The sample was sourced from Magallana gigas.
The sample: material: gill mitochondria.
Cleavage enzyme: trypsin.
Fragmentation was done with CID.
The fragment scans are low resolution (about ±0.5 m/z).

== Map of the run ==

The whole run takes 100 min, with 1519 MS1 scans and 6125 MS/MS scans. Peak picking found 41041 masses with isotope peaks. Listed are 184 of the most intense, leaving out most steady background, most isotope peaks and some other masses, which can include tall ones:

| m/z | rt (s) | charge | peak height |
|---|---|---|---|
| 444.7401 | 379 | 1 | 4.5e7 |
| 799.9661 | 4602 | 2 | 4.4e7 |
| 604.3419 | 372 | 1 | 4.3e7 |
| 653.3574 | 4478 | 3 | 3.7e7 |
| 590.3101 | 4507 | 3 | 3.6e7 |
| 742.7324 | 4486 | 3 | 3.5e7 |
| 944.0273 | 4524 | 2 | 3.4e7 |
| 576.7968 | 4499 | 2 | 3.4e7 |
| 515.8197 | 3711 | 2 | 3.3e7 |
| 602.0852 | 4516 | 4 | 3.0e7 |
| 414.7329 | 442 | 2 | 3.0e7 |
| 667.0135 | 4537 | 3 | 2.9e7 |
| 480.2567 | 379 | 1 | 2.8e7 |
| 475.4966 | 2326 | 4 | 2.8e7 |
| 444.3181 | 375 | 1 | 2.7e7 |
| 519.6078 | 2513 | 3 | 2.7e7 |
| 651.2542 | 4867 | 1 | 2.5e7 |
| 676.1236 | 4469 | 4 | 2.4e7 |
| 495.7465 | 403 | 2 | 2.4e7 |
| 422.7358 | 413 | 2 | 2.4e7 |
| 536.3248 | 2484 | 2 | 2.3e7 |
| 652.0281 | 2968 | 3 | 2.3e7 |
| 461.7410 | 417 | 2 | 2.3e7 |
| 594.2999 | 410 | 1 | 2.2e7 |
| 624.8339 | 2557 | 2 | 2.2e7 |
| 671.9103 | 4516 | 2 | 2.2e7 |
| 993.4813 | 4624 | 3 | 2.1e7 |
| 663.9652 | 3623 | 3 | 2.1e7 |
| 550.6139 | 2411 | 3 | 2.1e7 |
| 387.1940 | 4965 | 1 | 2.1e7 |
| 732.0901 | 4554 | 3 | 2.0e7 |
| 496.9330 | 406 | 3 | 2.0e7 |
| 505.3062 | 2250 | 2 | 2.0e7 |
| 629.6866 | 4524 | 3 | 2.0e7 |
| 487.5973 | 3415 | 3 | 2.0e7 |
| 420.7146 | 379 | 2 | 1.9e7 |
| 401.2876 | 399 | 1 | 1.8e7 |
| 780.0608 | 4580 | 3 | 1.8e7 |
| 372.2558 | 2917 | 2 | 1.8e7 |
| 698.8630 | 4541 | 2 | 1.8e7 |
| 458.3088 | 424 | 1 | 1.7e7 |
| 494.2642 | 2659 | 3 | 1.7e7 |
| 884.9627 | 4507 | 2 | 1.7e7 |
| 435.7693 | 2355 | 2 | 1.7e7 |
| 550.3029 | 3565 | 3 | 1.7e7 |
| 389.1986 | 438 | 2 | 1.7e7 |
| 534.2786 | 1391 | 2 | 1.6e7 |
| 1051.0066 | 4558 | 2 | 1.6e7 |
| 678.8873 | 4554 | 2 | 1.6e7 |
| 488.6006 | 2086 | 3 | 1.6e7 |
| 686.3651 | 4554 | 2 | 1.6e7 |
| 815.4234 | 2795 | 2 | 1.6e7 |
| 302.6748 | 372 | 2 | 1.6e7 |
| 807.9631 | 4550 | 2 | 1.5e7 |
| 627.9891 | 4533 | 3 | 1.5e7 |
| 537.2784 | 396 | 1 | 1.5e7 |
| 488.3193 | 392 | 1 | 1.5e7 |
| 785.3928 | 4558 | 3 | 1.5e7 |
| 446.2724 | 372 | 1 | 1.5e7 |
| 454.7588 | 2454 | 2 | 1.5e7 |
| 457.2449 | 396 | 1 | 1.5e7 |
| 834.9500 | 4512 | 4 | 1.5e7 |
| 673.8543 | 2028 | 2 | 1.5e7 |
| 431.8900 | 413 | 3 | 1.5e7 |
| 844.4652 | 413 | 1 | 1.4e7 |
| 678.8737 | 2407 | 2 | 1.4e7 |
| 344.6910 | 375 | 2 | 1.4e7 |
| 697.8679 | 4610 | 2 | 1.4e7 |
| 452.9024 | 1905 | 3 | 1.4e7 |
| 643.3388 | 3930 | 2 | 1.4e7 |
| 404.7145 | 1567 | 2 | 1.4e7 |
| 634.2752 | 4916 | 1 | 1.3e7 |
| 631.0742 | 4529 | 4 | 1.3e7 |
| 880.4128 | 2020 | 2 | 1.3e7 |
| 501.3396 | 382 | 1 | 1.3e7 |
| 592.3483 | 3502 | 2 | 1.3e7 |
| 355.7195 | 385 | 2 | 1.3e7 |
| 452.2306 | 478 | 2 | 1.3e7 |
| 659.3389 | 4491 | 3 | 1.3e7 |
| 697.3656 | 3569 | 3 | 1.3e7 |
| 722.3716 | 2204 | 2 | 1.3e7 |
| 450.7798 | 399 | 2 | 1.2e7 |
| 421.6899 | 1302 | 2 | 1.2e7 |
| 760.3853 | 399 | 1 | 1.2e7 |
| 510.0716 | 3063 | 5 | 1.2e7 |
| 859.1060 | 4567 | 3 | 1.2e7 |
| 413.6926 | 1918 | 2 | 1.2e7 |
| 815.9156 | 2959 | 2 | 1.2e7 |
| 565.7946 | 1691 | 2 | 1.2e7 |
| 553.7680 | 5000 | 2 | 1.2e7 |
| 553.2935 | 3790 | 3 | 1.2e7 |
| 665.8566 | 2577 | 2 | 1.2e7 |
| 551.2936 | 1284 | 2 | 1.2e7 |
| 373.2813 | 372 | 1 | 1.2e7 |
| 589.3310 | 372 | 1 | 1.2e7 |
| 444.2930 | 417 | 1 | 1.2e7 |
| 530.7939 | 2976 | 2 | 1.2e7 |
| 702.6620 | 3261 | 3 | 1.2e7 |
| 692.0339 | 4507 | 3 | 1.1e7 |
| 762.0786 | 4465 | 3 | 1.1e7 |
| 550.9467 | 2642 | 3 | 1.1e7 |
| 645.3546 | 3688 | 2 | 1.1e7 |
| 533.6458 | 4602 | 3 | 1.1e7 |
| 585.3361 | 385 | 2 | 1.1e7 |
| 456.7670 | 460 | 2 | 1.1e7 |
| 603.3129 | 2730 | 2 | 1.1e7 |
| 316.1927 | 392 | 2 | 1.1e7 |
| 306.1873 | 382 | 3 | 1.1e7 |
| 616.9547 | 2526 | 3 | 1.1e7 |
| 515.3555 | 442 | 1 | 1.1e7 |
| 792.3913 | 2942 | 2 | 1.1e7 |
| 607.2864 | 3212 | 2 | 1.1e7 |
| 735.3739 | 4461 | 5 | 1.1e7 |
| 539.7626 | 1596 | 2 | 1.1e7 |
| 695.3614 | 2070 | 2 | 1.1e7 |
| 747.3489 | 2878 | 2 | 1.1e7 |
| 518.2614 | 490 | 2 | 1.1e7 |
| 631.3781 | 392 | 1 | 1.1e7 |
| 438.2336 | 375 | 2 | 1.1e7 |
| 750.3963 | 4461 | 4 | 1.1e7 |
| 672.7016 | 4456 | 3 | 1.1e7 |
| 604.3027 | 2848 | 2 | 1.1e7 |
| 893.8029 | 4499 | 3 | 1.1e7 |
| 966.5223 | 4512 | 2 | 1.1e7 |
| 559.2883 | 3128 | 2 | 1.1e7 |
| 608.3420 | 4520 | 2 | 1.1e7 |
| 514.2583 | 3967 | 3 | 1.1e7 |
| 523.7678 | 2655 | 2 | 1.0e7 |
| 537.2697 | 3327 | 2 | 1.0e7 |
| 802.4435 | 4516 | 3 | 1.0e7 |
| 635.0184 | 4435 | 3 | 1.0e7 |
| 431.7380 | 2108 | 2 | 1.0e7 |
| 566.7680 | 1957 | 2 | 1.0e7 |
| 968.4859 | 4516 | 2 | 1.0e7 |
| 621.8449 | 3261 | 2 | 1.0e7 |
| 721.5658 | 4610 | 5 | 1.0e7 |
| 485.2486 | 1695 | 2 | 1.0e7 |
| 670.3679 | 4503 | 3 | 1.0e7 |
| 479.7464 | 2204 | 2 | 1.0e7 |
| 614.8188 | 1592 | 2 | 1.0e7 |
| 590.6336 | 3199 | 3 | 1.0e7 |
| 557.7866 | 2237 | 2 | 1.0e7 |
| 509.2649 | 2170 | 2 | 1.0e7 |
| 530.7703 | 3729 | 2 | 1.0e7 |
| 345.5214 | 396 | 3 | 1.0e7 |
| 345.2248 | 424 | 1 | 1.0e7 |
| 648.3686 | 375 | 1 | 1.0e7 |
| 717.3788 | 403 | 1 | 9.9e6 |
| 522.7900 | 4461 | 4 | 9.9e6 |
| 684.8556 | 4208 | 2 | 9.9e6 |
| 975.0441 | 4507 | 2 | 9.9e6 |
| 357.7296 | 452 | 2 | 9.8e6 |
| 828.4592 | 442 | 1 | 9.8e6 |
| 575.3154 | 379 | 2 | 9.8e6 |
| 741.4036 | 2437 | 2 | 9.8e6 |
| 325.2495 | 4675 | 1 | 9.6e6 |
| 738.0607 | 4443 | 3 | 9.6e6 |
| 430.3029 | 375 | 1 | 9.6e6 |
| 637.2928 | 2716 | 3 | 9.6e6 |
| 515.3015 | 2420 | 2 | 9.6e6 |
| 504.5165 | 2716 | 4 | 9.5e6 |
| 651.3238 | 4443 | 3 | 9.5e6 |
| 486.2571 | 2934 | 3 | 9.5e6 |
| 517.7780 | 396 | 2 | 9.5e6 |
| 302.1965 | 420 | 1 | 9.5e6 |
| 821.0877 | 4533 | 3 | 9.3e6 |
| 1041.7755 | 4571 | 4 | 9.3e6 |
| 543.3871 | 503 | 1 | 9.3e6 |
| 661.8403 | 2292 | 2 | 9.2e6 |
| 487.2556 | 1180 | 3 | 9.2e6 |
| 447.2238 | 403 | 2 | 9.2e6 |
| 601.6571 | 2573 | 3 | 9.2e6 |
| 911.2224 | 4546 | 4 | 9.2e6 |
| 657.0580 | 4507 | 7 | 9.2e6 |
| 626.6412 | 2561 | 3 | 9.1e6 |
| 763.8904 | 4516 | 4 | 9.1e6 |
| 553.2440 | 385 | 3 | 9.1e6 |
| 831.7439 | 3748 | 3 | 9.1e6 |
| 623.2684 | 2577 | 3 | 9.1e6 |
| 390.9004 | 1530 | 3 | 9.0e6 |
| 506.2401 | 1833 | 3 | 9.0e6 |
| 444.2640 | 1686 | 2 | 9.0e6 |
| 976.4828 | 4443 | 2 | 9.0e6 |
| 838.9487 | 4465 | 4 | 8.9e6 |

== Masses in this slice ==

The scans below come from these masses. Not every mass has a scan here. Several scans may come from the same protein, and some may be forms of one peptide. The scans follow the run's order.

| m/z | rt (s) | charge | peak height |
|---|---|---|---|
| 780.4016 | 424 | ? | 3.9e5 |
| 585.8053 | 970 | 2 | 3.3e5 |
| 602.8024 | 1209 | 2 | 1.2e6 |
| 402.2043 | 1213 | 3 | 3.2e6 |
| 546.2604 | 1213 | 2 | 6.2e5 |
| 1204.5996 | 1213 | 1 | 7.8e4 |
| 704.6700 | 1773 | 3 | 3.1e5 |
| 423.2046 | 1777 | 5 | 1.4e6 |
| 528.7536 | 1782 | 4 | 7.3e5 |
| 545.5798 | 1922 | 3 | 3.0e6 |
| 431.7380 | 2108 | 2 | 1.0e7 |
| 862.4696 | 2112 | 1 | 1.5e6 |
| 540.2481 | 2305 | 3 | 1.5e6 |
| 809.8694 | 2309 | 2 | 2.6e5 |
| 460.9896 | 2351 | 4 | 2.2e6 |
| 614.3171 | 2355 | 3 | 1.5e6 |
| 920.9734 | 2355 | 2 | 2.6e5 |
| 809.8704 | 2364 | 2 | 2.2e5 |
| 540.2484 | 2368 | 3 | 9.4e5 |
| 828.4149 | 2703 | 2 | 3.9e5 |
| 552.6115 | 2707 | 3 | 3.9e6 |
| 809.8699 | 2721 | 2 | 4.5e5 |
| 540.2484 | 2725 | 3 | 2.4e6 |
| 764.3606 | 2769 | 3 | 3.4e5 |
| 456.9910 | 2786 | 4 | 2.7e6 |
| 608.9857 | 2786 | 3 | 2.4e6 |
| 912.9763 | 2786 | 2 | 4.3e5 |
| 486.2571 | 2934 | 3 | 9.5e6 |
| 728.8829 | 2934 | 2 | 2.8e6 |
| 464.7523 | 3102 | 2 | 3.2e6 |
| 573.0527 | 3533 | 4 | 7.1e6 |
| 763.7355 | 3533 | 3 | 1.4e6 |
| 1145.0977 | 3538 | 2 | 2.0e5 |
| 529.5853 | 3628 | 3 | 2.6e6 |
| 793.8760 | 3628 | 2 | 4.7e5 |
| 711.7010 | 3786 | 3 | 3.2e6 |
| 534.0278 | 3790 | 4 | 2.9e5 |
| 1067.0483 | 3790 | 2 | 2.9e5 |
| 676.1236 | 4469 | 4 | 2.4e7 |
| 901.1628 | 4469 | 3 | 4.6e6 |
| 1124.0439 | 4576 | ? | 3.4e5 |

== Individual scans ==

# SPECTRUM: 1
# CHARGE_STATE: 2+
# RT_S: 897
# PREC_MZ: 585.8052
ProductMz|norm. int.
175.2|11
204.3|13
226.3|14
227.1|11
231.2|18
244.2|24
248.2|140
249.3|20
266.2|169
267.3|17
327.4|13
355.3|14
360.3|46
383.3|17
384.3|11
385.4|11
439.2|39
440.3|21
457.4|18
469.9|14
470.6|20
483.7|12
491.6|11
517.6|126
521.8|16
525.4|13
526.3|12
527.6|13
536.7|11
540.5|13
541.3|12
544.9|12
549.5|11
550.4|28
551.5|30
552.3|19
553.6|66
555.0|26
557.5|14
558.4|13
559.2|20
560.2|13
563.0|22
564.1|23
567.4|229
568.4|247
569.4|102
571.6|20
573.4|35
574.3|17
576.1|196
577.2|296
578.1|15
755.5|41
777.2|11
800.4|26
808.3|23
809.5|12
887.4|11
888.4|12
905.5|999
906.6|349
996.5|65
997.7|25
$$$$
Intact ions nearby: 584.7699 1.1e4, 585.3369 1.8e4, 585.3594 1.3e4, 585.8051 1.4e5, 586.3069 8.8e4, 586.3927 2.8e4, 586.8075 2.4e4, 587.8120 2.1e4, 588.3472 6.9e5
Annotated peaks:
- b2-H2O, 248.2
- b2, 266.2
- y9^2+, 517.6
- b5-NH3, 550.4
- b5, 567.4
- precursor-H2O^2+, 577.2
- y7, 808.3
- y7 M+1, 809.5
- y8, 905.5
- y8 M+1, 906.6
- b9, 996.5
- b9 M+1, 997.7
Best match: HKPGFLSNDR
Certainty: 0.99
Source protein: Radixin (CGI_10017309, K1PUJ1, Magallana gigas)

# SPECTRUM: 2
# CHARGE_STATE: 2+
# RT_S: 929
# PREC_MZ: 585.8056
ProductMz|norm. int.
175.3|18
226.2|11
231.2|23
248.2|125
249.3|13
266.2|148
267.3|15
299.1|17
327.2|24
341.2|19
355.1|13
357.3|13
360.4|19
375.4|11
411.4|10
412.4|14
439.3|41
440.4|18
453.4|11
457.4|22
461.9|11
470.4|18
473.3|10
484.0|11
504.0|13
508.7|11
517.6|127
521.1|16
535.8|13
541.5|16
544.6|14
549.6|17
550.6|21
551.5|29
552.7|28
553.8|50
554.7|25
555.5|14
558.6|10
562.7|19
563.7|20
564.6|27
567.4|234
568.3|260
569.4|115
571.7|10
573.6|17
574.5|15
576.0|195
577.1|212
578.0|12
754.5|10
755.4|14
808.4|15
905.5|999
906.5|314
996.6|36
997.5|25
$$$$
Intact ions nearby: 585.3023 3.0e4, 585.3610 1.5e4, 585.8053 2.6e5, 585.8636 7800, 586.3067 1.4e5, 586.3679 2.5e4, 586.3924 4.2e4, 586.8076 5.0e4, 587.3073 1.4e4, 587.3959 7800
Same precursor as scan 1. Recurring here: scan 1's b2, b5, b9, y8 and y9^2+.
Annotated peaks:
- b2-H2O, 248.2
- b2, 266.2
- y9^2+, 517.6
- b5, 567.4
- precursor-H2O^2+, 577.1
- y8, 905.5
- y8 M+1, 906.5
- b9, 996.6
- b9 M+1, 997.5
Best match: HKPGFLSNDR
Certainty: 0.98
Source protein: Radixin (CGI_10017309, K1PUJ1, Magallana gigas)

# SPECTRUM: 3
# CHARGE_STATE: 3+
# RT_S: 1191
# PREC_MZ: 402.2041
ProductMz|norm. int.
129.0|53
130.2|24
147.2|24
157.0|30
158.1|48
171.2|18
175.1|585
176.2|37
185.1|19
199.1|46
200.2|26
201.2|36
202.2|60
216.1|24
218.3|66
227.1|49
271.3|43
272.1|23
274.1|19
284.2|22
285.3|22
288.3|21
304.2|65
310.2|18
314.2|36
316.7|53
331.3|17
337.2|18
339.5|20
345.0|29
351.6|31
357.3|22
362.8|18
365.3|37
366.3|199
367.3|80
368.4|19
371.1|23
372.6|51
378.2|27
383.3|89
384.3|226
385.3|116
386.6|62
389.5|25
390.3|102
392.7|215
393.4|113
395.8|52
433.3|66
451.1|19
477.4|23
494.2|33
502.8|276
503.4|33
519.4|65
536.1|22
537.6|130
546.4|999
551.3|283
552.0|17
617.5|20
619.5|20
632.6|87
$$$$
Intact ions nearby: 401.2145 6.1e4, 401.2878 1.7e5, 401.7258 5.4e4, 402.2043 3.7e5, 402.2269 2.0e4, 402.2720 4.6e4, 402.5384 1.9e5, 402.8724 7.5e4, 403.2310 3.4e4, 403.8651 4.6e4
Annotated peaks:
- y1, 175.1
- b2, 201.2
- y2, 304.2
- y3, 433.3
- y7^2+, 502.8
- y8-H2O^2+, 537.6
- y8^2+, 546.4
Best match: LSKEQWEER
Certainty: 0.95
Source protein: Radixin (CGI_10017309, K1PUJ1, Magallana gigas)

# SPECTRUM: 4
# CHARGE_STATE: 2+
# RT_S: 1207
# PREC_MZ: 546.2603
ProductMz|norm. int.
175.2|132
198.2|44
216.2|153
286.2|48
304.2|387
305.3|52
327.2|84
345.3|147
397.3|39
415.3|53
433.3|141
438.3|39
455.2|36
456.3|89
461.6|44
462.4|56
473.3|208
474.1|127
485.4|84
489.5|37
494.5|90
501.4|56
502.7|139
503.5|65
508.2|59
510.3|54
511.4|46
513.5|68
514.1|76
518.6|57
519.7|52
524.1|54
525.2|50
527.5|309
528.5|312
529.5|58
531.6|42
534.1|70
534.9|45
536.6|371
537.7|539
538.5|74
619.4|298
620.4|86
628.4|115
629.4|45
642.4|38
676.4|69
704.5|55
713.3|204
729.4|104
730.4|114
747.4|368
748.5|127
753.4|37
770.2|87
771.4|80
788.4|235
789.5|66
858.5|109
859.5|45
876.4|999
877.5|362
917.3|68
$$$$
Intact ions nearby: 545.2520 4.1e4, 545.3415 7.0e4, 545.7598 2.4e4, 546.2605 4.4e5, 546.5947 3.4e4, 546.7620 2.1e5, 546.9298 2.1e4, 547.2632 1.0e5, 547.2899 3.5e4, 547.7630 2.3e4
Relative to scan 3, this peptide measures about 113.08 Da lighter. The two peak together, so the shorter may have broken off the longer in the ion source. The peaks in common include that scan's y1, y2, y3 and y7^2+.
Annotated peaks:
- y1, 175.2
- b2-H2O, 198.2
- b2, 216.2
- y2-H2O, 286.2
- y2, 304.2
- b3-H2O, 327.2
- b3, 345.3
- y3-H2O, 415.3
- y3, 433.3
- b4-H2O, 455.2
- b4-NH3, 456.3
- b4, 473.3
- y7^2+, 502.7
- precursor-H2O^2+, 537.7
- y4, 619.4
- y4 M+1, 620.4
- b5-NH3, 642.4
- y5-H2O, 729.4
- y5-NH3, 730.4
- y5, 747.4
- y5 M+1, 748.5
- b6, 788.4
- b6 M+1, 789.5
- y6-H2O, 858.5
- y6, 876.4
- y6 M+1, 877.5
- b7, 917.3
Best match: SKEQWEER
Certainty: 0.99
Source protein: Radixin (CGI_10017309, K1PUJ1, Magallana gigas)

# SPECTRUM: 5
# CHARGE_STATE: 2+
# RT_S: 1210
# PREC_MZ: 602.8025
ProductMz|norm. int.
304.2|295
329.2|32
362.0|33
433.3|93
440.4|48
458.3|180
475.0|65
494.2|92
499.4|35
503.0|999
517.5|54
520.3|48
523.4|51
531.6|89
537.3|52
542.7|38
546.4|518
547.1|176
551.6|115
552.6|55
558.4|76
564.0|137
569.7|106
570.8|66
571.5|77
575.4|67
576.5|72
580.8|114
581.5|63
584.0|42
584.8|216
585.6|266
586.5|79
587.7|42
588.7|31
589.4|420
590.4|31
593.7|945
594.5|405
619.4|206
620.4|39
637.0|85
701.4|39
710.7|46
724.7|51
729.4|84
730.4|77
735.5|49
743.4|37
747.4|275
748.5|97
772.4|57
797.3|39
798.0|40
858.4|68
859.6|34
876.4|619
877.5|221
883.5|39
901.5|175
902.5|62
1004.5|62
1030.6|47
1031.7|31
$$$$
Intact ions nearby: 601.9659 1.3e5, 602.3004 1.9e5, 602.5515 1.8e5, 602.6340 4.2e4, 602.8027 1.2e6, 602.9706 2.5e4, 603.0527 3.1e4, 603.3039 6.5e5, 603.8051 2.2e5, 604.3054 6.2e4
Same neutral mass as scan 3, in a different charge state and at about the same time. Recurring here: that scan's y2, y3, y7^2+ and y8^2+.
Annotated peaks:
- y2, 304.2
- y3, 433.3
- b4, 458.3
- y7^2+, 503.0
- y8^2+, 546.4
- a5, 558.4
- precursor-H2O^2+, 593.7
- y4, 619.4
- y4 M+1, 620.4
- y5-H2O, 729.4
- y5, 747.4
- y5 M+1, 748.5
- b6, 772.4
- y6-H2O, 858.4
- y6-H2O M+1, 859.6
- y6, 876.4
- y6 M+1, 877.5
- b7-H2O, 883.5
- b7, 901.5
- b7 M+1, 902.5
- y7, 1004.5
- b8, 1030.6
- b8 M+1, 1031.7
Best match: LSKEQWEER
Certainty: 0.99
Source protein: Radixin (CGI_10017309, K1PUJ1, Magallana gigas)

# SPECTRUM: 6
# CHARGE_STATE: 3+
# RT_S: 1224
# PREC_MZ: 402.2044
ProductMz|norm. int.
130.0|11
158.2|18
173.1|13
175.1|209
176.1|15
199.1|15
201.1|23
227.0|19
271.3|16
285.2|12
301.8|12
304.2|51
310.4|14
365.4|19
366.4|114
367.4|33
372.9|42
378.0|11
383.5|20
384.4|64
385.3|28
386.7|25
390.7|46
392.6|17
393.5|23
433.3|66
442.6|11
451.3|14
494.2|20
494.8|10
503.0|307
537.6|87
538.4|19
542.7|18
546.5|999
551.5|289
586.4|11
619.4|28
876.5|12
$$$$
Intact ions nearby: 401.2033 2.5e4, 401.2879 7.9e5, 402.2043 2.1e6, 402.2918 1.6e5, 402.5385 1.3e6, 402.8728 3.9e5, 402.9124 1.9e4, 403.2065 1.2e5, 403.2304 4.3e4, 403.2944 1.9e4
Same precursor as scan 3. The peaks in common include that scan's b2, y1, y2, y3, y7^2+ and y8^2+.
Annotated peaks:
- y1, 175.1
- b2, 201.1
- y2, 304.2
- b6^2+, 386.7
- y3, 433.3
- y7^2+, 503.0
- y8-H2O^2+ or y8-NH3^2+, 537.6
- y8^2+, 546.5
- b5, 586.4
- y4, 619.4
- y6, 876.5
Best match: LSKEQWEER
Certainty: 0.99
Source protein: Radixin (CGI_10017309, K1PUJ1, Magallana gigas)

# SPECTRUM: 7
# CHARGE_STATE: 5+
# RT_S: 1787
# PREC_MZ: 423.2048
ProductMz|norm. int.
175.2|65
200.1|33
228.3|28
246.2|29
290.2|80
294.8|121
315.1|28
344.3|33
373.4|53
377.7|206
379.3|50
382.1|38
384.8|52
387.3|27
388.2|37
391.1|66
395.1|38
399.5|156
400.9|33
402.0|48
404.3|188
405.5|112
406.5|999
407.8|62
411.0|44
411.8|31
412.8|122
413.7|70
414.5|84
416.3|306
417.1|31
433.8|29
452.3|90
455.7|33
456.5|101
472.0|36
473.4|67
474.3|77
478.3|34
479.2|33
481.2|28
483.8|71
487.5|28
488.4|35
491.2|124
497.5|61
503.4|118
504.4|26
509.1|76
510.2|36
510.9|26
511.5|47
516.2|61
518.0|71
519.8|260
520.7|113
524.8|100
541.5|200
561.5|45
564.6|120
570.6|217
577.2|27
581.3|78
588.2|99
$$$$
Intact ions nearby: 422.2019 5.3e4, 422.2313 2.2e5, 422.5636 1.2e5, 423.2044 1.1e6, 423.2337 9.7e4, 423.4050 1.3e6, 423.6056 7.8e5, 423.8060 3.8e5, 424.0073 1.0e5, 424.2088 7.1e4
Annotated peaks:
- y1, 175.2
- y2, 290.2
- b5^2+, 294.8
- y3, 404.3
- y4, 491.2
- b14^3+ or y14-H2O^3+, 541.5
- b15^3+, 570.6
- b5, 588.2
Best match: YGDHDPEKHKPGFLSNDR
Certainty: 0.98
Source protein: Radixin (CGI_10017309, K1PUJ1, Magallana gigas)

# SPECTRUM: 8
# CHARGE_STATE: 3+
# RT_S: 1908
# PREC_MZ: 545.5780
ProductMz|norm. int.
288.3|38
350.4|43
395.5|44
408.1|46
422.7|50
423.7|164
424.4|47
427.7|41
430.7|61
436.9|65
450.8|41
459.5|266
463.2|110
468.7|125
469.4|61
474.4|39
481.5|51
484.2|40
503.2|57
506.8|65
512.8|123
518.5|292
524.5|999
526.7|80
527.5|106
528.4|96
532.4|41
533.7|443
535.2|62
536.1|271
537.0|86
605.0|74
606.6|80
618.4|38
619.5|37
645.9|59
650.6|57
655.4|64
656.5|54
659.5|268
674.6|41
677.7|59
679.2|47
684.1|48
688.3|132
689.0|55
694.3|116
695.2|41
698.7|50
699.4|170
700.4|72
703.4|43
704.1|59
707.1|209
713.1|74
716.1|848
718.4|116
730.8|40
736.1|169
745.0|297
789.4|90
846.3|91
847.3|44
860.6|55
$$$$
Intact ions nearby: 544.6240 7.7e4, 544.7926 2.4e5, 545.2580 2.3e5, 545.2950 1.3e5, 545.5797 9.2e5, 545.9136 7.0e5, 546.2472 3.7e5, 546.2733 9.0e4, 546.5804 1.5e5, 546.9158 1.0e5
Annotated peaks:
- y6^2+, 423.7
- y7^2+, 459.5
- b4, 474.4
- b9-H2O^2+ or b9-NH3^2+, 533.7
- b10^2+, 606.6
- y10^2+, 659.5
- b11^2+, 688.3
- y11^2+, 716.1
- b6, 718.4
- b12-H2O^2+, 736.1
- b12^2+, 745.0
- b7 or y12^2+, 789.4
- y6, 846.3
- y6 M+1, 847.3
Best match: GM[Oxidation]LREDAM[Dioxidation]MEYLK
Certainty: 0.60
Other possibilities: GM[Oxidation]LREDAMM[Dioxidation]EYLK - 0.30; other - 0.10
The peaks do not settle the modification site.
Source protein: Radixin (CGI_10017309, K1PUJ1, Magallana gigas)

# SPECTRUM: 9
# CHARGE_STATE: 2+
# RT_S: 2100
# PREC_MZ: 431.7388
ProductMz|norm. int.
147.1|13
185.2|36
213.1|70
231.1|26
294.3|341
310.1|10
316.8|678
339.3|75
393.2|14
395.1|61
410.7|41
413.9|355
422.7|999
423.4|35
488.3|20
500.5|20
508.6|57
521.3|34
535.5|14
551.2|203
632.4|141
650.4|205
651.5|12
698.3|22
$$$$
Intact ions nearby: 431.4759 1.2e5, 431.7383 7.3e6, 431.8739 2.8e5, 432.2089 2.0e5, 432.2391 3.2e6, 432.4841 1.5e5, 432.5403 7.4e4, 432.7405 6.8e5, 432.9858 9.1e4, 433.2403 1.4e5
Annotated peaks:
- y1, 147.1
- b2-H2O, 213.1
- b2, 231.1
- y2, 294.3
- y5^2+, 316.8
- precursor-H2O^2+, 422.7
- b5-H2O, 551.2
- y5, 632.4
- b6-H2O, 698.3
Best match: ETPLQFK
Certainty: 0.95
Source protein: Radixin (CGI_10017309, K1PUJ1, Magallana gigas)

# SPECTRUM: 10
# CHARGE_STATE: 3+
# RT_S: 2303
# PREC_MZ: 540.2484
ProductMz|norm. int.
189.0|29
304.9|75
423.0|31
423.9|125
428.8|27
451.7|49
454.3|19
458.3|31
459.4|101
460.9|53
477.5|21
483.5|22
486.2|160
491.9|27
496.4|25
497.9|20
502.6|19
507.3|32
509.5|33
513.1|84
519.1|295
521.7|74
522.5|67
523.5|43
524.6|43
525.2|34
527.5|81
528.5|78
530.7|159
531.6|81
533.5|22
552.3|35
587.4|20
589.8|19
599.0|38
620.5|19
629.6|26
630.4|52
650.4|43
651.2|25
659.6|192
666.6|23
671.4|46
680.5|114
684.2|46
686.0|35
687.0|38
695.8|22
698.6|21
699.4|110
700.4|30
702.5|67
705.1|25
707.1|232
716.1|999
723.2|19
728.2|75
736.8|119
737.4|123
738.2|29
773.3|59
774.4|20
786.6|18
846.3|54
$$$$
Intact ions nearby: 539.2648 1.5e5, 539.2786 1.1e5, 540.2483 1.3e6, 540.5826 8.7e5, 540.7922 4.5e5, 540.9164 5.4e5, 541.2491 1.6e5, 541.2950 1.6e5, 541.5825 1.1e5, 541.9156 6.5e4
Annotated peaks:
- b2, 189.0
- y6^2+, 423.9
- b4, 458.3
- y7^2+, 459.4
- b8^2+, 460.9
- y4, 552.3
- b5, 587.4
- b10^2+, 599.0
- y10^2+, 659.6
- b11^2+, 680.5
- y5, 699.4
- y5 M+1, 700.4
- b6, 702.5
- y11-H2O^2+, 707.1
- y11^2+, 716.1
- b12^2+, 736.8
- b7, 773.3
- b7 M+1, 774.4
- y6, 846.3
Best match: GMLREDAM[Oxidation]M[Oxidation]EYLK
Certainty: 0.99
Source protein: Radixin (CGI_10017309, K1PUJ1, Magallana gigas)

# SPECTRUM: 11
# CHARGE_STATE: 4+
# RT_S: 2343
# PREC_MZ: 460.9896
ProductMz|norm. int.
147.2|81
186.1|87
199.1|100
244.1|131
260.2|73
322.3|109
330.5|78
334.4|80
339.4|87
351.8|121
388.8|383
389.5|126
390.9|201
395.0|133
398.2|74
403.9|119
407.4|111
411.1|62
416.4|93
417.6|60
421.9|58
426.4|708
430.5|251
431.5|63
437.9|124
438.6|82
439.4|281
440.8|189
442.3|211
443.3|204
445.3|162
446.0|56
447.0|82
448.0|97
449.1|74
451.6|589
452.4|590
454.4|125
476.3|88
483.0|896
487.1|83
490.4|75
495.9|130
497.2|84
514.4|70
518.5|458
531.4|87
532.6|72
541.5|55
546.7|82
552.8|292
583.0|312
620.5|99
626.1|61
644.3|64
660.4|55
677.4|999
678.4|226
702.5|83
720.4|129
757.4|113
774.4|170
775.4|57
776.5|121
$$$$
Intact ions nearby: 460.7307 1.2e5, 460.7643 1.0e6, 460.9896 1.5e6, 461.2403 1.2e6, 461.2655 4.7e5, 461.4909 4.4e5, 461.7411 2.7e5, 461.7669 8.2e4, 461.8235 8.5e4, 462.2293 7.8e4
Annotated peaks:
- b2, 186.1
- y5^2+, 334.4
- b6^2+, 339.4
- y6^2+, 390.9
- b4-H2O, 398.2
- b7^2+, 403.9
- b4, 416.4
- y7^2+, 426.4
- b8^2+, 439.4
- y8^2+, 483.0
- b9^2+, 495.9
- y9^2+, 518.5
- b10^2+, 531.4
- y10^2+, 583.0
- b12^2+, 644.3
- b6, 677.4
- b6 M+1, 678.4
Best match: GKTENM[Oxidation]EALAILNQHR
Certainty: 0.99
Source protein: Trifunctional enzyme subunit alpha, mitochondrial (CGI_10023439, K1QSX8, Magallana gigas)

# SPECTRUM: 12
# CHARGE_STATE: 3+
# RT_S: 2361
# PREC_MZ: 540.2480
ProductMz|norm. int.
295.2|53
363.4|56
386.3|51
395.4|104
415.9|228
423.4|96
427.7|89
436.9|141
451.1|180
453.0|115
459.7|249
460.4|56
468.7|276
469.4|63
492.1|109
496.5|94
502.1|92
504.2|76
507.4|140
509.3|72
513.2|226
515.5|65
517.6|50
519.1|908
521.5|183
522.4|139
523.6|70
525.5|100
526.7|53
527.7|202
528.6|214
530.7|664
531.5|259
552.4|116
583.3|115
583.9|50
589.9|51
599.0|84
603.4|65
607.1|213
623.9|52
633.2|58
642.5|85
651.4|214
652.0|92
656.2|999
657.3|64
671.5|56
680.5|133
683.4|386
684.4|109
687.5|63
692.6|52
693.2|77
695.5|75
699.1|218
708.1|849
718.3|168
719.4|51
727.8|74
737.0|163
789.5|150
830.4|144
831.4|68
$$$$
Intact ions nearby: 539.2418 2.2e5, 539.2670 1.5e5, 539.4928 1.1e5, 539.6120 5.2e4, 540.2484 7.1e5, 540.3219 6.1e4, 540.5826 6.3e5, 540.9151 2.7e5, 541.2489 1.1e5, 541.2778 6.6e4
The same precursor as scan 10. A modification may sit on another residue here, which would move the fragments between the two sites. The peaks in common include scan 10's b10^2+, b11^2+, b12^2+ and y4.
Annotated peaks:
- b7^2+, 395.4
- y6^2+, 415.9
- y3, 423.4
- y7^2+, 451.1
- b8^2+, 468.7
- y12^3+, 521.5
- y4, 552.4
- b10^2+, 599.0
- b5, 603.4
- y10^2+, 651.4
- b11^2+, 680.5
- y5, 683.4
- y5 M+1, 684.4
- y11^2+, 708.1
- b6, 718.3
- b6 M+1, 719.4
- b12^2+, 737.0
- b7, 789.5
- y6, 830.4
- y6 M+1, 831.4
Best match: GM[Oxidation]LREDAM[Oxidation]MEYLK
Certainty: 0.95
Other possibilities: GM[Oxidation]LREDAMM[Oxidation]EYLK - 0.05
The peaks do not settle the modification site.
Source protein: Radixin (CGI_10017309, K1PUJ1, Magallana gigas)

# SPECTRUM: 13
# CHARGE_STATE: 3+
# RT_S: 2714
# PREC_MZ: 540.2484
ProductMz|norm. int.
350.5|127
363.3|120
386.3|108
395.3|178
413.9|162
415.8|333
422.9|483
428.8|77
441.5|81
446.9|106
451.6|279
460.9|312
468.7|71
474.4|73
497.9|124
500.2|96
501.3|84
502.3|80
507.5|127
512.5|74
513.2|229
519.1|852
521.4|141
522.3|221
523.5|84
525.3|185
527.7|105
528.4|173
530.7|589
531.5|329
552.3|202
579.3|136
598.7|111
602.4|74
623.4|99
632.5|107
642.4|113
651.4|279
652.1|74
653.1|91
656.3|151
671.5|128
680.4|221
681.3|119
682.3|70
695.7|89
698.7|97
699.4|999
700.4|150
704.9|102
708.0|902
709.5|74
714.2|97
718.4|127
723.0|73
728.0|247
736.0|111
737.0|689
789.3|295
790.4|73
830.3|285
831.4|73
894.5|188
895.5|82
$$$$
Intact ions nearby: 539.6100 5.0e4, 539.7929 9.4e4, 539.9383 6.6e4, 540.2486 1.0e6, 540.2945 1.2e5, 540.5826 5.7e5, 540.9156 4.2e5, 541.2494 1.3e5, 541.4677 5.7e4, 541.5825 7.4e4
Same precursor as scan 10, but 7 min later. A modification may sit on another residue here, which would move the fragments between the two sites. Recurring here: scan 10's b8^2+, b10^2+, b11^2+, b12^2+, y4 and y5.
Annotated peaks:
- b7^2+, 395.3
- y6^2+, 415.8
- b8^2+, 460.9
- b4, 474.4
- y4, 552.3
- b10^2+, 598.7
- y10^2+, 651.4
- b11^2+, 680.4
- y5, 699.4
- y5 M+1, 700.4
- y11^2+, 708.0
- b6, 718.4
- b12^2+, 737.0
- b7, 789.3
- b7 M+1, 790.4
- y6, 830.3
- y6 M+1, 831.4
Best match: GM[Oxidation]LREDAMM[Oxidation]EYLK
Certainty: 0.98
Source protein: Radixin (CGI_10017309, K1PUJ1, Magallana gigas)

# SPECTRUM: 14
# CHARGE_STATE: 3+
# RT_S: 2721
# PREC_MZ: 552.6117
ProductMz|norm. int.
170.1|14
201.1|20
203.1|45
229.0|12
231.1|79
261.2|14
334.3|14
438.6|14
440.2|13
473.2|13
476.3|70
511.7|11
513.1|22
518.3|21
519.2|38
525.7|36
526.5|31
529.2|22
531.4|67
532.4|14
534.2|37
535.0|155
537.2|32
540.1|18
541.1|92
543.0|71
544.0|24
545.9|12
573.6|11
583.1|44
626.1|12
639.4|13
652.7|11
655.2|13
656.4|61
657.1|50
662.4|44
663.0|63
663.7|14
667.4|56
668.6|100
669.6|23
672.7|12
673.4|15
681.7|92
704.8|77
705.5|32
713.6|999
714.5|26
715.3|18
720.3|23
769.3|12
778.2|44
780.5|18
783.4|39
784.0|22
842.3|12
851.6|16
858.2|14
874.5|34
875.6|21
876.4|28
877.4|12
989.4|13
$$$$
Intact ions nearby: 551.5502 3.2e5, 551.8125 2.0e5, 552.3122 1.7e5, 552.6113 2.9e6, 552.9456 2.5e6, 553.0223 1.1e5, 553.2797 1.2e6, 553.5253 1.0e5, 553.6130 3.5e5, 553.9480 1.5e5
Compared with scan 11, this peptide measures about 185.12 Da lighter. Recurring here: scan 11's y9^2+ and y10^2+. Moved by the same mass: scan 11's b4 to 231.1 (b2 here).
Annotated peaks:
- a2, 203.1
- b2, 231.1
- y9^2+, 518.3
- y10^2+, 583.1
- y11^2+, 656.4
- y5, 667.4
- y12^2+, 713.6
- y13^2+, 778.2
- b8, 876.4
- b8 M+1, 877.4
Best match: TENM[Oxidation]EALAILNQHR
Certainty: 0.99
Source protein: Trifunctional enzyme subunit alpha, mitochondrial (CGI_10023439, K1QSX8, Magallana gigas)

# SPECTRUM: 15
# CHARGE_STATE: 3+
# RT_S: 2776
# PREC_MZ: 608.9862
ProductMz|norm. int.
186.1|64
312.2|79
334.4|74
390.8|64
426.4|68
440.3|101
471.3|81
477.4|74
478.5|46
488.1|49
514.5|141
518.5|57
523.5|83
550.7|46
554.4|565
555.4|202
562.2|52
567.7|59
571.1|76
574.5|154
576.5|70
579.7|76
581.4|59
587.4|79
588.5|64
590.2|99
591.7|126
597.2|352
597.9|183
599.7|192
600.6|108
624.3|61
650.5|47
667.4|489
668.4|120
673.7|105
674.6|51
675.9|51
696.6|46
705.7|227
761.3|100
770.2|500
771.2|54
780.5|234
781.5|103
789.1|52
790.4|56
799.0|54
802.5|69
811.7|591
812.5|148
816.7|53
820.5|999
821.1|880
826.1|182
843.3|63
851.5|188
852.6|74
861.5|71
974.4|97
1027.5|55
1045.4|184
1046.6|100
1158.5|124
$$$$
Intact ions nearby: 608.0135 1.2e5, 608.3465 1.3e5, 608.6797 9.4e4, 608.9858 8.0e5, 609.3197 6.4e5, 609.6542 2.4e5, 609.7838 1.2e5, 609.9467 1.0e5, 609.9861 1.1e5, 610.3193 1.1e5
Relative to scan 11, the neutral mass is about 15.99 Da lighter. The peaks in common include that scan's b2, y5^2+, y6^2+, y7^2+ and y9^2+. Moved by the same mass, divided by the ion's charge: that scan's b10^2+ to 523.5.
Annotated peaks:
- b2, 186.1
- y2, 312.2
- y5^2+, 334.4
- y6^2+, 390.8
- y7^2+, 426.4
- y3, 440.3
- b10-H2O^2+, 514.5
- y9^2+, 518.5
- b10^2+, 523.5
- y4, 554.4
- y4 M+1, 555.4
- y15^3+, 590.2
- y5, 667.4
- y5 M+1, 668.4
- y12^2+, 705.7
- y13^2+, 770.2
- y6, 780.5
- y6 M+1, 781.5
- b7, 790.4
- y14-H2O^2+, 811.7
- y14^2+, 820.5
- b15^2+, 826.1
- y7, 851.5
- y7 M+1, 852.6
- b8, 861.5
- b9, 974.4
- b10, 1045.4
- b10 M+1, 1046.6
- b11, 1158.5
Best match: GKTENMEALAILNQHR
Certainty: 0.99
Source protein: Trifunctional enzyme subunit alpha, mitochondrial (CGI_10023439, K1QSX8, Magallana gigas)

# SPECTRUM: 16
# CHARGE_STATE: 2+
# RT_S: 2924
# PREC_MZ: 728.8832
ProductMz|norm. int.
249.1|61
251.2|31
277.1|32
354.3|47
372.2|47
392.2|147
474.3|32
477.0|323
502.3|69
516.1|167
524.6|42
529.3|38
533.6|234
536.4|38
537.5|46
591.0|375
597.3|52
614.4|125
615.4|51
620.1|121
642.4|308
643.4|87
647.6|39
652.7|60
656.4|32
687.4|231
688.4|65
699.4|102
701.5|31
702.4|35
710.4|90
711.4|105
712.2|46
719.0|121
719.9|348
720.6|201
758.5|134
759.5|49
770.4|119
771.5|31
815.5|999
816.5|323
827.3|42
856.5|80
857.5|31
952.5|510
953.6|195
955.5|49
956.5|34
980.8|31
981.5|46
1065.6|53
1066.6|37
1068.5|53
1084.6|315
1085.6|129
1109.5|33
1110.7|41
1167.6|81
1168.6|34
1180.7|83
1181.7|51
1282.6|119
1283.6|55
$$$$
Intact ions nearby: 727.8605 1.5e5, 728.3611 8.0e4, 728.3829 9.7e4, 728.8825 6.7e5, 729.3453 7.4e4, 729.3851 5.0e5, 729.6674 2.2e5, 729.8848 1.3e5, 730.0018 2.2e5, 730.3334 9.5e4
Annotated peaks:
- a2, 249.1
- b2, 277.1
- y3-NH3, 372.2
- b3, 392.2
- y9^2+, 477.0
- y4, 502.3
- y10^2+, 533.6
- y11^2+, 591.0
- a5, 614.4
- b5, 642.4
- b5 M+1, 643.4
- y6, 687.4
- y6 M+1, 688.4
- b6, 699.4
- precursor-H2O^2+, 719.9
- y7, 758.5
- y7 M+1, 759.5
- b7, 770.4
- b7 M+1, 771.5
- y8, 815.5
- y8 M+1, 816.5
- y9, 952.5
- y9 M+1, 953.6
- b9, 955.5
- b9 M+1, 956.5
- y10, 1065.6
- y10 M+1, 1066.6
- b10, 1068.5
- b11, 1167.6
- b11 M+1, 1168.6
- y11, 1180.7
- y11 M+1, 1181.7
- b12, 1282.6
- b12 M+1, 1283.6
Best match: YIDLHGAGQLVDR
Certainty: 0.99
Source protein: Trifunctional enzyme subunit alpha, mitochondrial (CGI_10023439, K1QSX8, Magallana gigas)

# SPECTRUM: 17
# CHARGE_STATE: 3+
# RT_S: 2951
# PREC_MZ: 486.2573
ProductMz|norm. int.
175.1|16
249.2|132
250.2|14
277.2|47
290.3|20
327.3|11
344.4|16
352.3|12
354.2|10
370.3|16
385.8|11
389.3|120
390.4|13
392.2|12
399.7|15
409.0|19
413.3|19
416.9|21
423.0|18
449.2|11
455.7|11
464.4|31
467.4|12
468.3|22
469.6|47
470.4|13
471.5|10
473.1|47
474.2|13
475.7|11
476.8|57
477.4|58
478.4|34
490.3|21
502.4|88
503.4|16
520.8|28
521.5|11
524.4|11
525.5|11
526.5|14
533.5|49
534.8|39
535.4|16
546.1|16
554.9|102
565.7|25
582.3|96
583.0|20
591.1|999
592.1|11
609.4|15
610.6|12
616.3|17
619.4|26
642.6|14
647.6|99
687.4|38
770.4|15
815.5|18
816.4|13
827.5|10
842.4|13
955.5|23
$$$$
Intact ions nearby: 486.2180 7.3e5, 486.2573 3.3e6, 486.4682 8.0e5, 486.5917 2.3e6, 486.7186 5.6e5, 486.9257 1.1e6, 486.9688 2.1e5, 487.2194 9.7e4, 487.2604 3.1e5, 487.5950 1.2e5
Same neutral mass as scan 16, in a different charge state and at about the same time. Shared peaks include scan 16's b2, b9, y4, y6, y9^2+, y10^2+ and y11^2+.
Annotated peaks:
- a2, 249.2
- b2, 277.2
- y2, 290.3
- y3, 389.3
- y3 M+1, 390.4
- y9^2+, 476.8
- y4, 502.4
- y4 M+1, 503.4
- y10^2+, 533.5
- b10^2+, 534.8
- y11-NH3^2+ or y11-H2O^2+, 582.3
- y11^2+, 591.1
- y12^2+, 647.6
- y6, 687.4
- b9, 955.5
Best match: YIDLHGAGQLVDR
Certainty: 0.99
Source protein: Trifunctional enzyme subunit alpha, mitochondrial (CGI_10023439, K1QSX8, Magallana gigas)

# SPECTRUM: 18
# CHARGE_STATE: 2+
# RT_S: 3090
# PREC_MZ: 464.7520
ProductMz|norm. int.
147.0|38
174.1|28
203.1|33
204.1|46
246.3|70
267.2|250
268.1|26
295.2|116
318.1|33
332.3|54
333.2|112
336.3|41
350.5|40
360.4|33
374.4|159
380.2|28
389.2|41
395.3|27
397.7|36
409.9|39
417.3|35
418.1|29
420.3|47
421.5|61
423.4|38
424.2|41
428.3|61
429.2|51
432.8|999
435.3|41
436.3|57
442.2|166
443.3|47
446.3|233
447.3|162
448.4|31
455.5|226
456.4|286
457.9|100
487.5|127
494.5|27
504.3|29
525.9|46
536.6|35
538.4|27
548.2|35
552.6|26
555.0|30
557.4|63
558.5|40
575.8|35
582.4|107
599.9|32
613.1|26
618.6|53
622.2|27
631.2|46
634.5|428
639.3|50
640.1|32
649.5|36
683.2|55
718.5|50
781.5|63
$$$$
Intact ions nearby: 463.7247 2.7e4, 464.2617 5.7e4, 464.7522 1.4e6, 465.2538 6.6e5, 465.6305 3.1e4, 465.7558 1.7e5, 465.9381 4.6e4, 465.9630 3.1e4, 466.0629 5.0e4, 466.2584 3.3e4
Annotated peaks:
- y2, 246.3
- a2, 267.2
- b2, 295.2
- y3, 374.4
- b3-H2O, 424.2
- b3, 442.2
- b3 M+1, 443.3
- y4, 487.5
- y5, 634.5
- y6, 781.5
Best match: M[Oxidation]FFLQVK
Certainty: 0.99
Source protein: Radixin (CGI_10017309, K1PUJ1, Magallana gigas)

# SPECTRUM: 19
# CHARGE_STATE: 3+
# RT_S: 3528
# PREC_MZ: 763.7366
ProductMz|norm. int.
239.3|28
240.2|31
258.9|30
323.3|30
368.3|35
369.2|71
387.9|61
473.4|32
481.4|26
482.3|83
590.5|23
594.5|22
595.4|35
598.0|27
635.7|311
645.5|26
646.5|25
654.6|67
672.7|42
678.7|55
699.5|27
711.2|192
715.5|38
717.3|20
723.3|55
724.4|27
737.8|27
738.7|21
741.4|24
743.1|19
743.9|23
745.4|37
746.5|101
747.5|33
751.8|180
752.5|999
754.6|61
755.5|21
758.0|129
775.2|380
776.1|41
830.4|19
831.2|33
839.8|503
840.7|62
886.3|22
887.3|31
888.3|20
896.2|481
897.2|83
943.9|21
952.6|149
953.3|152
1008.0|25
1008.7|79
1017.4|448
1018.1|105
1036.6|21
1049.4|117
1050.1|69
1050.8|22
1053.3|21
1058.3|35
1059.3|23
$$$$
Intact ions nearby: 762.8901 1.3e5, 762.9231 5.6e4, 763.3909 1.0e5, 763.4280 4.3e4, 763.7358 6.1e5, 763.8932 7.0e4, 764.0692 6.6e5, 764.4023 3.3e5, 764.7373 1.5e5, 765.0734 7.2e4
Annotated peaks:
- b4-NH3, 482.3
- y9^2+, 590.5
- y15^3+, 635.7
- y11^2+, 711.2
- b6-H2O, 723.3
- b6, 741.4
- precursor-H2O^3+, 758.0
- y12^2+, 775.2
- y13^2+, 839.8
- y14^2+, 896.2
- y15^2+, 952.6
- y16^2+, 1017.4
- y8-NH3 or b17-H2O^2+, 1049.4
Best match: QQELLEKLQLYEEENARR
Certainty: 0.99
Source protein: Radixin (CGI_10017309, K1PUJ1, Magallana gigas)

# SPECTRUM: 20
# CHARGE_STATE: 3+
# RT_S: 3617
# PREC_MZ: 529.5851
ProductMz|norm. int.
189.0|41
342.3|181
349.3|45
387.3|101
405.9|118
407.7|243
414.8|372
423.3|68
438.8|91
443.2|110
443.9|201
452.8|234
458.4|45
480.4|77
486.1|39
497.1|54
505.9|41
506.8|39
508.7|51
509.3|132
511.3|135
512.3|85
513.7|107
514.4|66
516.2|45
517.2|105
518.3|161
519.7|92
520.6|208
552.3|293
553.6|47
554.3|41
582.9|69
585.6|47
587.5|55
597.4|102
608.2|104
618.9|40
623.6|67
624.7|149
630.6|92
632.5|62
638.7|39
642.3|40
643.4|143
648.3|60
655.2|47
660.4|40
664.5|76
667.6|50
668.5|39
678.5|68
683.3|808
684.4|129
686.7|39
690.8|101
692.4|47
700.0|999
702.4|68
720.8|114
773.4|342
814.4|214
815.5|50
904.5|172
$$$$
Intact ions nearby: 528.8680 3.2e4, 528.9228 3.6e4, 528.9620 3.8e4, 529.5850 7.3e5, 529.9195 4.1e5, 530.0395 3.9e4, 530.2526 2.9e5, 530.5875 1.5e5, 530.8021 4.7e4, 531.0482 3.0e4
Relative to scan 12, this peptide measures about 31.99 Da lighter. The peaks in common include scan 12's y3, y4 and y5. Shifted by that mass, divided by the ion's charge: that scan's b8^2+ to 452.8, b10^2+ to 582.9, b11^2+ to 664.5, b12^2+ to 720.8.
Annotated peaks:
- b2, 189.0
- y5^2+, 342.3
- b7^2+, 387.3
- y6^2+, 407.7
- y3, 423.3
- y7^2+, 443.2
- b8^2+, 452.8
- b4, 458.4
- b9-H2O^2+, 509.3
- b9^2+, 518.3
- y4, 552.3
- b10^2+, 582.9
- y10^2+, 643.4
- b11^2+, 664.5
- y5, 683.3
- y5 M+1, 684.4
- y11^2+, 700.0
- b6, 702.4
- b12^2+, 720.8
- b7, 773.4
- y6, 814.4
- y6 M+1, 815.5
- b8, 904.5
Best match: GMLREDAMMEYLK
Certainty: 0.99
Source protein: Radixin (CGI_10017309, K1PUJ1, Magallana gigas)

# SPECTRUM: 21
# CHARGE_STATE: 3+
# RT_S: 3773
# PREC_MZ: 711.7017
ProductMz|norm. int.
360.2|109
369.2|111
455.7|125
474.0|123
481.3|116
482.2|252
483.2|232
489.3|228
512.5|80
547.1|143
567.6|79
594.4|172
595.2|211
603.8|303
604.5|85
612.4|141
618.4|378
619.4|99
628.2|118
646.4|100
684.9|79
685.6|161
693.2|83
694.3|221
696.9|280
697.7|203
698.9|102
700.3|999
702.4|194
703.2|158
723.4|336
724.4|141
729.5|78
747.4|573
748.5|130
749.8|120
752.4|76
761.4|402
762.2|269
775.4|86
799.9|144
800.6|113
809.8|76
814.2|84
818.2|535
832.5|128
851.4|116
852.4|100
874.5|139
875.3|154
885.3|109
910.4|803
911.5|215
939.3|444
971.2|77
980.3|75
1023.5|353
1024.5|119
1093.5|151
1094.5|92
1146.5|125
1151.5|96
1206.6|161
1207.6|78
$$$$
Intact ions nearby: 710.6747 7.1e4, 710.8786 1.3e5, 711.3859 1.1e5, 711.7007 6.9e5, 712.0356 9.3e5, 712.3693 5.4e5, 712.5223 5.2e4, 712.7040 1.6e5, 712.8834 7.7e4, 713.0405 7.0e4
Relative to scan 19, the neutral mass is about 156.10 Da lighter. Moved by the same mass, divided by the ion's charge: scan 19's y9^2+ to 512.5 (y8^2+ here), y12^2+ to 696.9 (y11^2+ here), y13^2+ to 761.4 (y12^2+ here), y14^2+ to 818.2 (y13^2+ here), y15^2+ to 874.5 (y14^2+ here).
Annotated peaks:
- y3, 360.2
- y7^2+, 455.7
- b4-H2O, 481.3
- y4, 489.3
- y8^2+, 512.5
- b5-H2O, 594.4
- b5 or b10^2+, 612.4
- y5, 618.4
- y5 M+1, 619.4
- b11-H2O^2+, 684.9
- y11^2+, 696.9
- b6-H2O, 723.4
- y6, 747.4
- y6 M+1, 748.5
- y12-H2O^2+, 752.4
- y12^2+, 761.4
- y13^2+, 818.2
- y14^2+, 874.5
- y7, 910.4
- y7 M+1, 911.5
- y15^2+, 939.3
- b16-H2O^2+, 971.2
- b16^2+, 980.3
- y8, 1023.5
- y8 M+1, 1024.5
- y9, 1151.5
Best match: QQELLEKLQLYEEENAR
Certainty: 0.99
Source protein: Radixin (CGI_10017309, K1PUJ1, Magallana gigas)

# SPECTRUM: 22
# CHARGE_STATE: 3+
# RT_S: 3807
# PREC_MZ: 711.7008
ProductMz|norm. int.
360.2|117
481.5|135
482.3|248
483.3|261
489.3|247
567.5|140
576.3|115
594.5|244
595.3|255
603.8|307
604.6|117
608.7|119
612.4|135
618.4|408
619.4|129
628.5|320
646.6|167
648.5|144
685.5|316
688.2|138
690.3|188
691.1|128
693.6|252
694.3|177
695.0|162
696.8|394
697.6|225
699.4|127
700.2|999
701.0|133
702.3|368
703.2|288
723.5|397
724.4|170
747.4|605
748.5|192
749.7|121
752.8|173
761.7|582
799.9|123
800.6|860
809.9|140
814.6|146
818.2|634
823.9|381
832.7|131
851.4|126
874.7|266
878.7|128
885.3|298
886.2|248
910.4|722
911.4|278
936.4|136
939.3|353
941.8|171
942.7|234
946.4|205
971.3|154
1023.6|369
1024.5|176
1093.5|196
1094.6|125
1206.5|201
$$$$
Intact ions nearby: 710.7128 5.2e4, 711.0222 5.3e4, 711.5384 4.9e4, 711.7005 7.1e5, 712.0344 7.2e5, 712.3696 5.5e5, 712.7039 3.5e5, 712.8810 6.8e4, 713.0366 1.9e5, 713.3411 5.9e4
Same precursor as scan 21. Shared peaks include scan 21's y6, y7, y8, y11^2+, y12^2+, y13^2+, y14^2+ and y15^2+.
Annotated peaks:
- y3, 360.2
- b4-NH3, 482.3
- y4, 489.3
- y9^2+, 576.3
- b5-H2O, 594.5
- b5-NH3, 595.3
- b5 or b10^2+, 612.4
- y5, 618.4
- y5 M+1, 619.4
- b11^2+, 694.3
- y11^2+, 696.8
- b6-H2O, 723.5
- b6-H2O M+1, 724.4
- y6, 747.4
- y6 M+1, 748.5
- y12^2+, 761.7
- y13^2+, 818.2
- y14^2+, 874.7
- b14-H2O^2+, 878.7
- y7, 910.4
- y7 M+1, 911.4
- y15^2+, 939.3
- b16-H2O^2+, 971.3
- y8, 1023.6
- y8 M+1, 1024.5
Best match: QQELLEKLQLYEEENAR
Certainty: 0.99
Source protein: Radixin (CGI_10017309, K1PUJ1, Magallana gigas)

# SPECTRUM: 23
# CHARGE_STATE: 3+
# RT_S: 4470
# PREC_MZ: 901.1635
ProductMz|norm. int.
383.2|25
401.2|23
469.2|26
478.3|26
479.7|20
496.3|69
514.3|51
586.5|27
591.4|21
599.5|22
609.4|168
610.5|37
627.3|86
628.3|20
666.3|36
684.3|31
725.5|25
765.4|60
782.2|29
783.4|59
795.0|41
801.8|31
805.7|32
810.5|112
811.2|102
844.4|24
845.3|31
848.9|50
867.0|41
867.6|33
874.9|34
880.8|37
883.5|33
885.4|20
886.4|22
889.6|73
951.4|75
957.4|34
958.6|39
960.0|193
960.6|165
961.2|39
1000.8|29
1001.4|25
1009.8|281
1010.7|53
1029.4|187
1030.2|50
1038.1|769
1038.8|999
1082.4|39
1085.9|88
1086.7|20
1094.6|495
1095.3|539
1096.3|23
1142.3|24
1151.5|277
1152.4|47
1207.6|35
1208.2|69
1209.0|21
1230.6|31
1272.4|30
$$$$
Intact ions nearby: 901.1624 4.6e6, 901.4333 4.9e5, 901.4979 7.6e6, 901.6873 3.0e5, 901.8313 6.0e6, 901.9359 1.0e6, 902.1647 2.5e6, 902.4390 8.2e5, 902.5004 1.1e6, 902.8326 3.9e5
Annotated peaks:
- b4-H2O, 383.2
- b4, 401.2
- b5, 514.3
- b6-H2O, 609.4
- b6-H2O M+1, 610.5
- b6, 627.3
- b6 M+1, 628.3
- b7-H2O, 666.3
- b8-H2O, 765.4
- b8, 783.4
- y14^2+, 810.5
- y15^2+, 867.0
- y8, 958.6
- y17^2+, 960.0
- y18^2+, 1009.8
- y19-H2O^2+ or y19-NH3^2+, 1029.4
- y19^2+, 1038.1
- b11, 1082.4
- y20-H2O^2+ or y20-NH3^2+, 1085.9
- y20^2+, 1094.6
- y21^2+, 1151.5
- y22^2+, 1207.6
- y23^2+, 1272.4
Best match: GTELLLGVDALGLNVYDKEDKLTPK
Certainty: 0.99
Source protein: Radixin (CGI_10017309, K1PUJ1, Magallana gigas)

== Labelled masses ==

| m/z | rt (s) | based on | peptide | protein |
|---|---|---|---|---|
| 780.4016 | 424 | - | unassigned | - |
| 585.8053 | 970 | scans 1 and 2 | HKPGFLSNDR | Radixin (K1PUJ1) |
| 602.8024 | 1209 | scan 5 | LSKEQWEER | Radixin (K1PUJ1) |
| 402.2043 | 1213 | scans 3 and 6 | LSKEQWEER | Radixin (K1PUJ1) |
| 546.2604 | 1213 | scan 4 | SKEQWEER | Radixin (K1PUJ1) |
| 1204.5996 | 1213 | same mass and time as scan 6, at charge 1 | LSKEQWEER | Radixin (K1PUJ1) |
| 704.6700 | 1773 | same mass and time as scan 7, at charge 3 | YGDHDPEKHKPGFLSNDR | Radixin (K1PUJ1) |
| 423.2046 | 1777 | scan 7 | YGDHDPEKHKPGFLSNDR | Radixin (K1PUJ1) |
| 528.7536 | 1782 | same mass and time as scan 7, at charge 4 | YGDHDPEKHKPGFLSNDR | Radixin (K1PUJ1) |
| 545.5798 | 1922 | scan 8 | GM[Oxidation]LREDAM[Dioxidation]MEYLK (site uncertain) | Radixin (K1PUJ1) |
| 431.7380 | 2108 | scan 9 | ETPLQFK | Radixin (K1PUJ1) |
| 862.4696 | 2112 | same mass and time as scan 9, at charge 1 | ETPLQFK | Radixin (K1PUJ1) |
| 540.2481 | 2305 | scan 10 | GMLREDAM[Oxidation]M[Oxidation]EYLK | Radixin (K1PUJ1) |
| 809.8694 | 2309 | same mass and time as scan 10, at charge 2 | GMLREDAM[Oxidation]M[Oxidation]EYLK | Radixin (K1PUJ1) |
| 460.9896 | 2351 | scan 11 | GKTENM[Oxidation]EALAILNQHR | Trifunctional enzyme subunit alpha, mitochondrial (K1QSX8) |
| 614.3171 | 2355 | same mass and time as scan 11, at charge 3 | GKTENM[Oxidation]EALAILNQHR | Trifunctional enzyme subunit alpha, mitochondrial (K1QSX8) |
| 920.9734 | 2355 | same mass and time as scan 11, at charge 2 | GKTENM[Oxidation]EALAILNQHR | Trifunctional enzyme subunit alpha, mitochondrial (K1QSX8) |
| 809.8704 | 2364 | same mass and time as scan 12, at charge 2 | GM[Oxidation]LREDAM[Oxidation]MEYLK (site uncertain) | Radixin (K1PUJ1) |
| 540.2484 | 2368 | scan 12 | GM[Oxidation]LREDAM[Oxidation]MEYLK (site uncertain) | Radixin (K1PUJ1) |
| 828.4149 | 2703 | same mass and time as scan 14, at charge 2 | TENM[Oxidation]EALAILNQHR | Trifunctional enzyme subunit alpha, mitochondrial (K1QSX8) |
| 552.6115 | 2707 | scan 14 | TENM[Oxidation]EALAILNQHR | Trifunctional enzyme subunit alpha, mitochondrial (K1QSX8) |
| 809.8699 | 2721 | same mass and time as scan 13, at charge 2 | GM[Oxidation]LREDAMM[Oxidation]EYLK | Radixin (K1PUJ1) |
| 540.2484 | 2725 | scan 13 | GM[Oxidation]LREDAMM[Oxidation]EYLK | Radixin (K1PUJ1) |
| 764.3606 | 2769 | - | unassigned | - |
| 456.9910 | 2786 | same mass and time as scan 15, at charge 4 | GKTENMEALAILNQHR | Trifunctional enzyme subunit alpha, mitochondrial (K1QSX8) |
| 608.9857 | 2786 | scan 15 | GKTENMEALAILNQHR | Trifunctional enzyme subunit alpha, mitochondrial (K1QSX8) |
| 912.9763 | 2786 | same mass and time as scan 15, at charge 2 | GKTENMEALAILNQHR | Trifunctional enzyme subunit alpha, mitochondrial (K1QSX8) |
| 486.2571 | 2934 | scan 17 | YIDLHGAGQLVDR | Trifunctional enzyme subunit alpha, mitochondrial (K1QSX8) |
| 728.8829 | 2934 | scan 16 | YIDLHGAGQLVDR | Trifunctional enzyme subunit alpha, mitochondrial (K1QSX8) |
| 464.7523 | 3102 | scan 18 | M[Oxidation]FFLQVK | Radixin (K1PUJ1) |
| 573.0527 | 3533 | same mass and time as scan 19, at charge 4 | QQELLEKLQLYEEENARR | Radixin (K1PUJ1) |
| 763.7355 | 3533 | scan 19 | QQELLEKLQLYEEENARR | Radixin (K1PUJ1) |
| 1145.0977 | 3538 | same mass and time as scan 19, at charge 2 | QQELLEKLQLYEEENARR | Radixin (K1PUJ1) |
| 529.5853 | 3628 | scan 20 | GMLREDAMMEYLK | Radixin (K1PUJ1) |
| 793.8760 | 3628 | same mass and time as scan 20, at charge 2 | GMLREDAMMEYLK | Radixin (K1PUJ1) |
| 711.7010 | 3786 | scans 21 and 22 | QQELLEKLQLYEEENAR | Radixin (K1PUJ1) |
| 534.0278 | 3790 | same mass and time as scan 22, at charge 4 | QQELLEKLQLYEEENAR | Radixin (K1PUJ1) |
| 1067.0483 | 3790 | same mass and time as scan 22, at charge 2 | QQELLEKLQLYEEENAR | Radixin (K1PUJ1) |
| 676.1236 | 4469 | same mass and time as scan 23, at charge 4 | GTELLLGVDALGLNVYDKEDKLTPK | Radixin (K1PUJ1) |
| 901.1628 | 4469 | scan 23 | GTELLLGVDALGLNVYDKEDKLTPK | Radixin (K1PUJ1) |
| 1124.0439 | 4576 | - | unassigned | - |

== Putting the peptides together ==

- Scans 1, 2, 3, 4, 5, 6, 7, 8, 9, 10, 12, 13, 18, 19, 20, 21, 22 and 23: 10 peptides of Radixin (CGI_10017309, K1PUJ1, Magallana gigas). These scans cover residues 90-96, 118-124, 151-168, 180-188, 198-210, 230-254 and 354-371 of its 588 residues.
- Scans 11, 14, 15, 16 and 17: 3 peptides of Trifunctional enzyme subunit alpha, mitochondrial (CGI_10023439, K1QSX8, Magallana gigas). These scans cover residues 2024-2039 and 2098-2110 of its 2143 residues.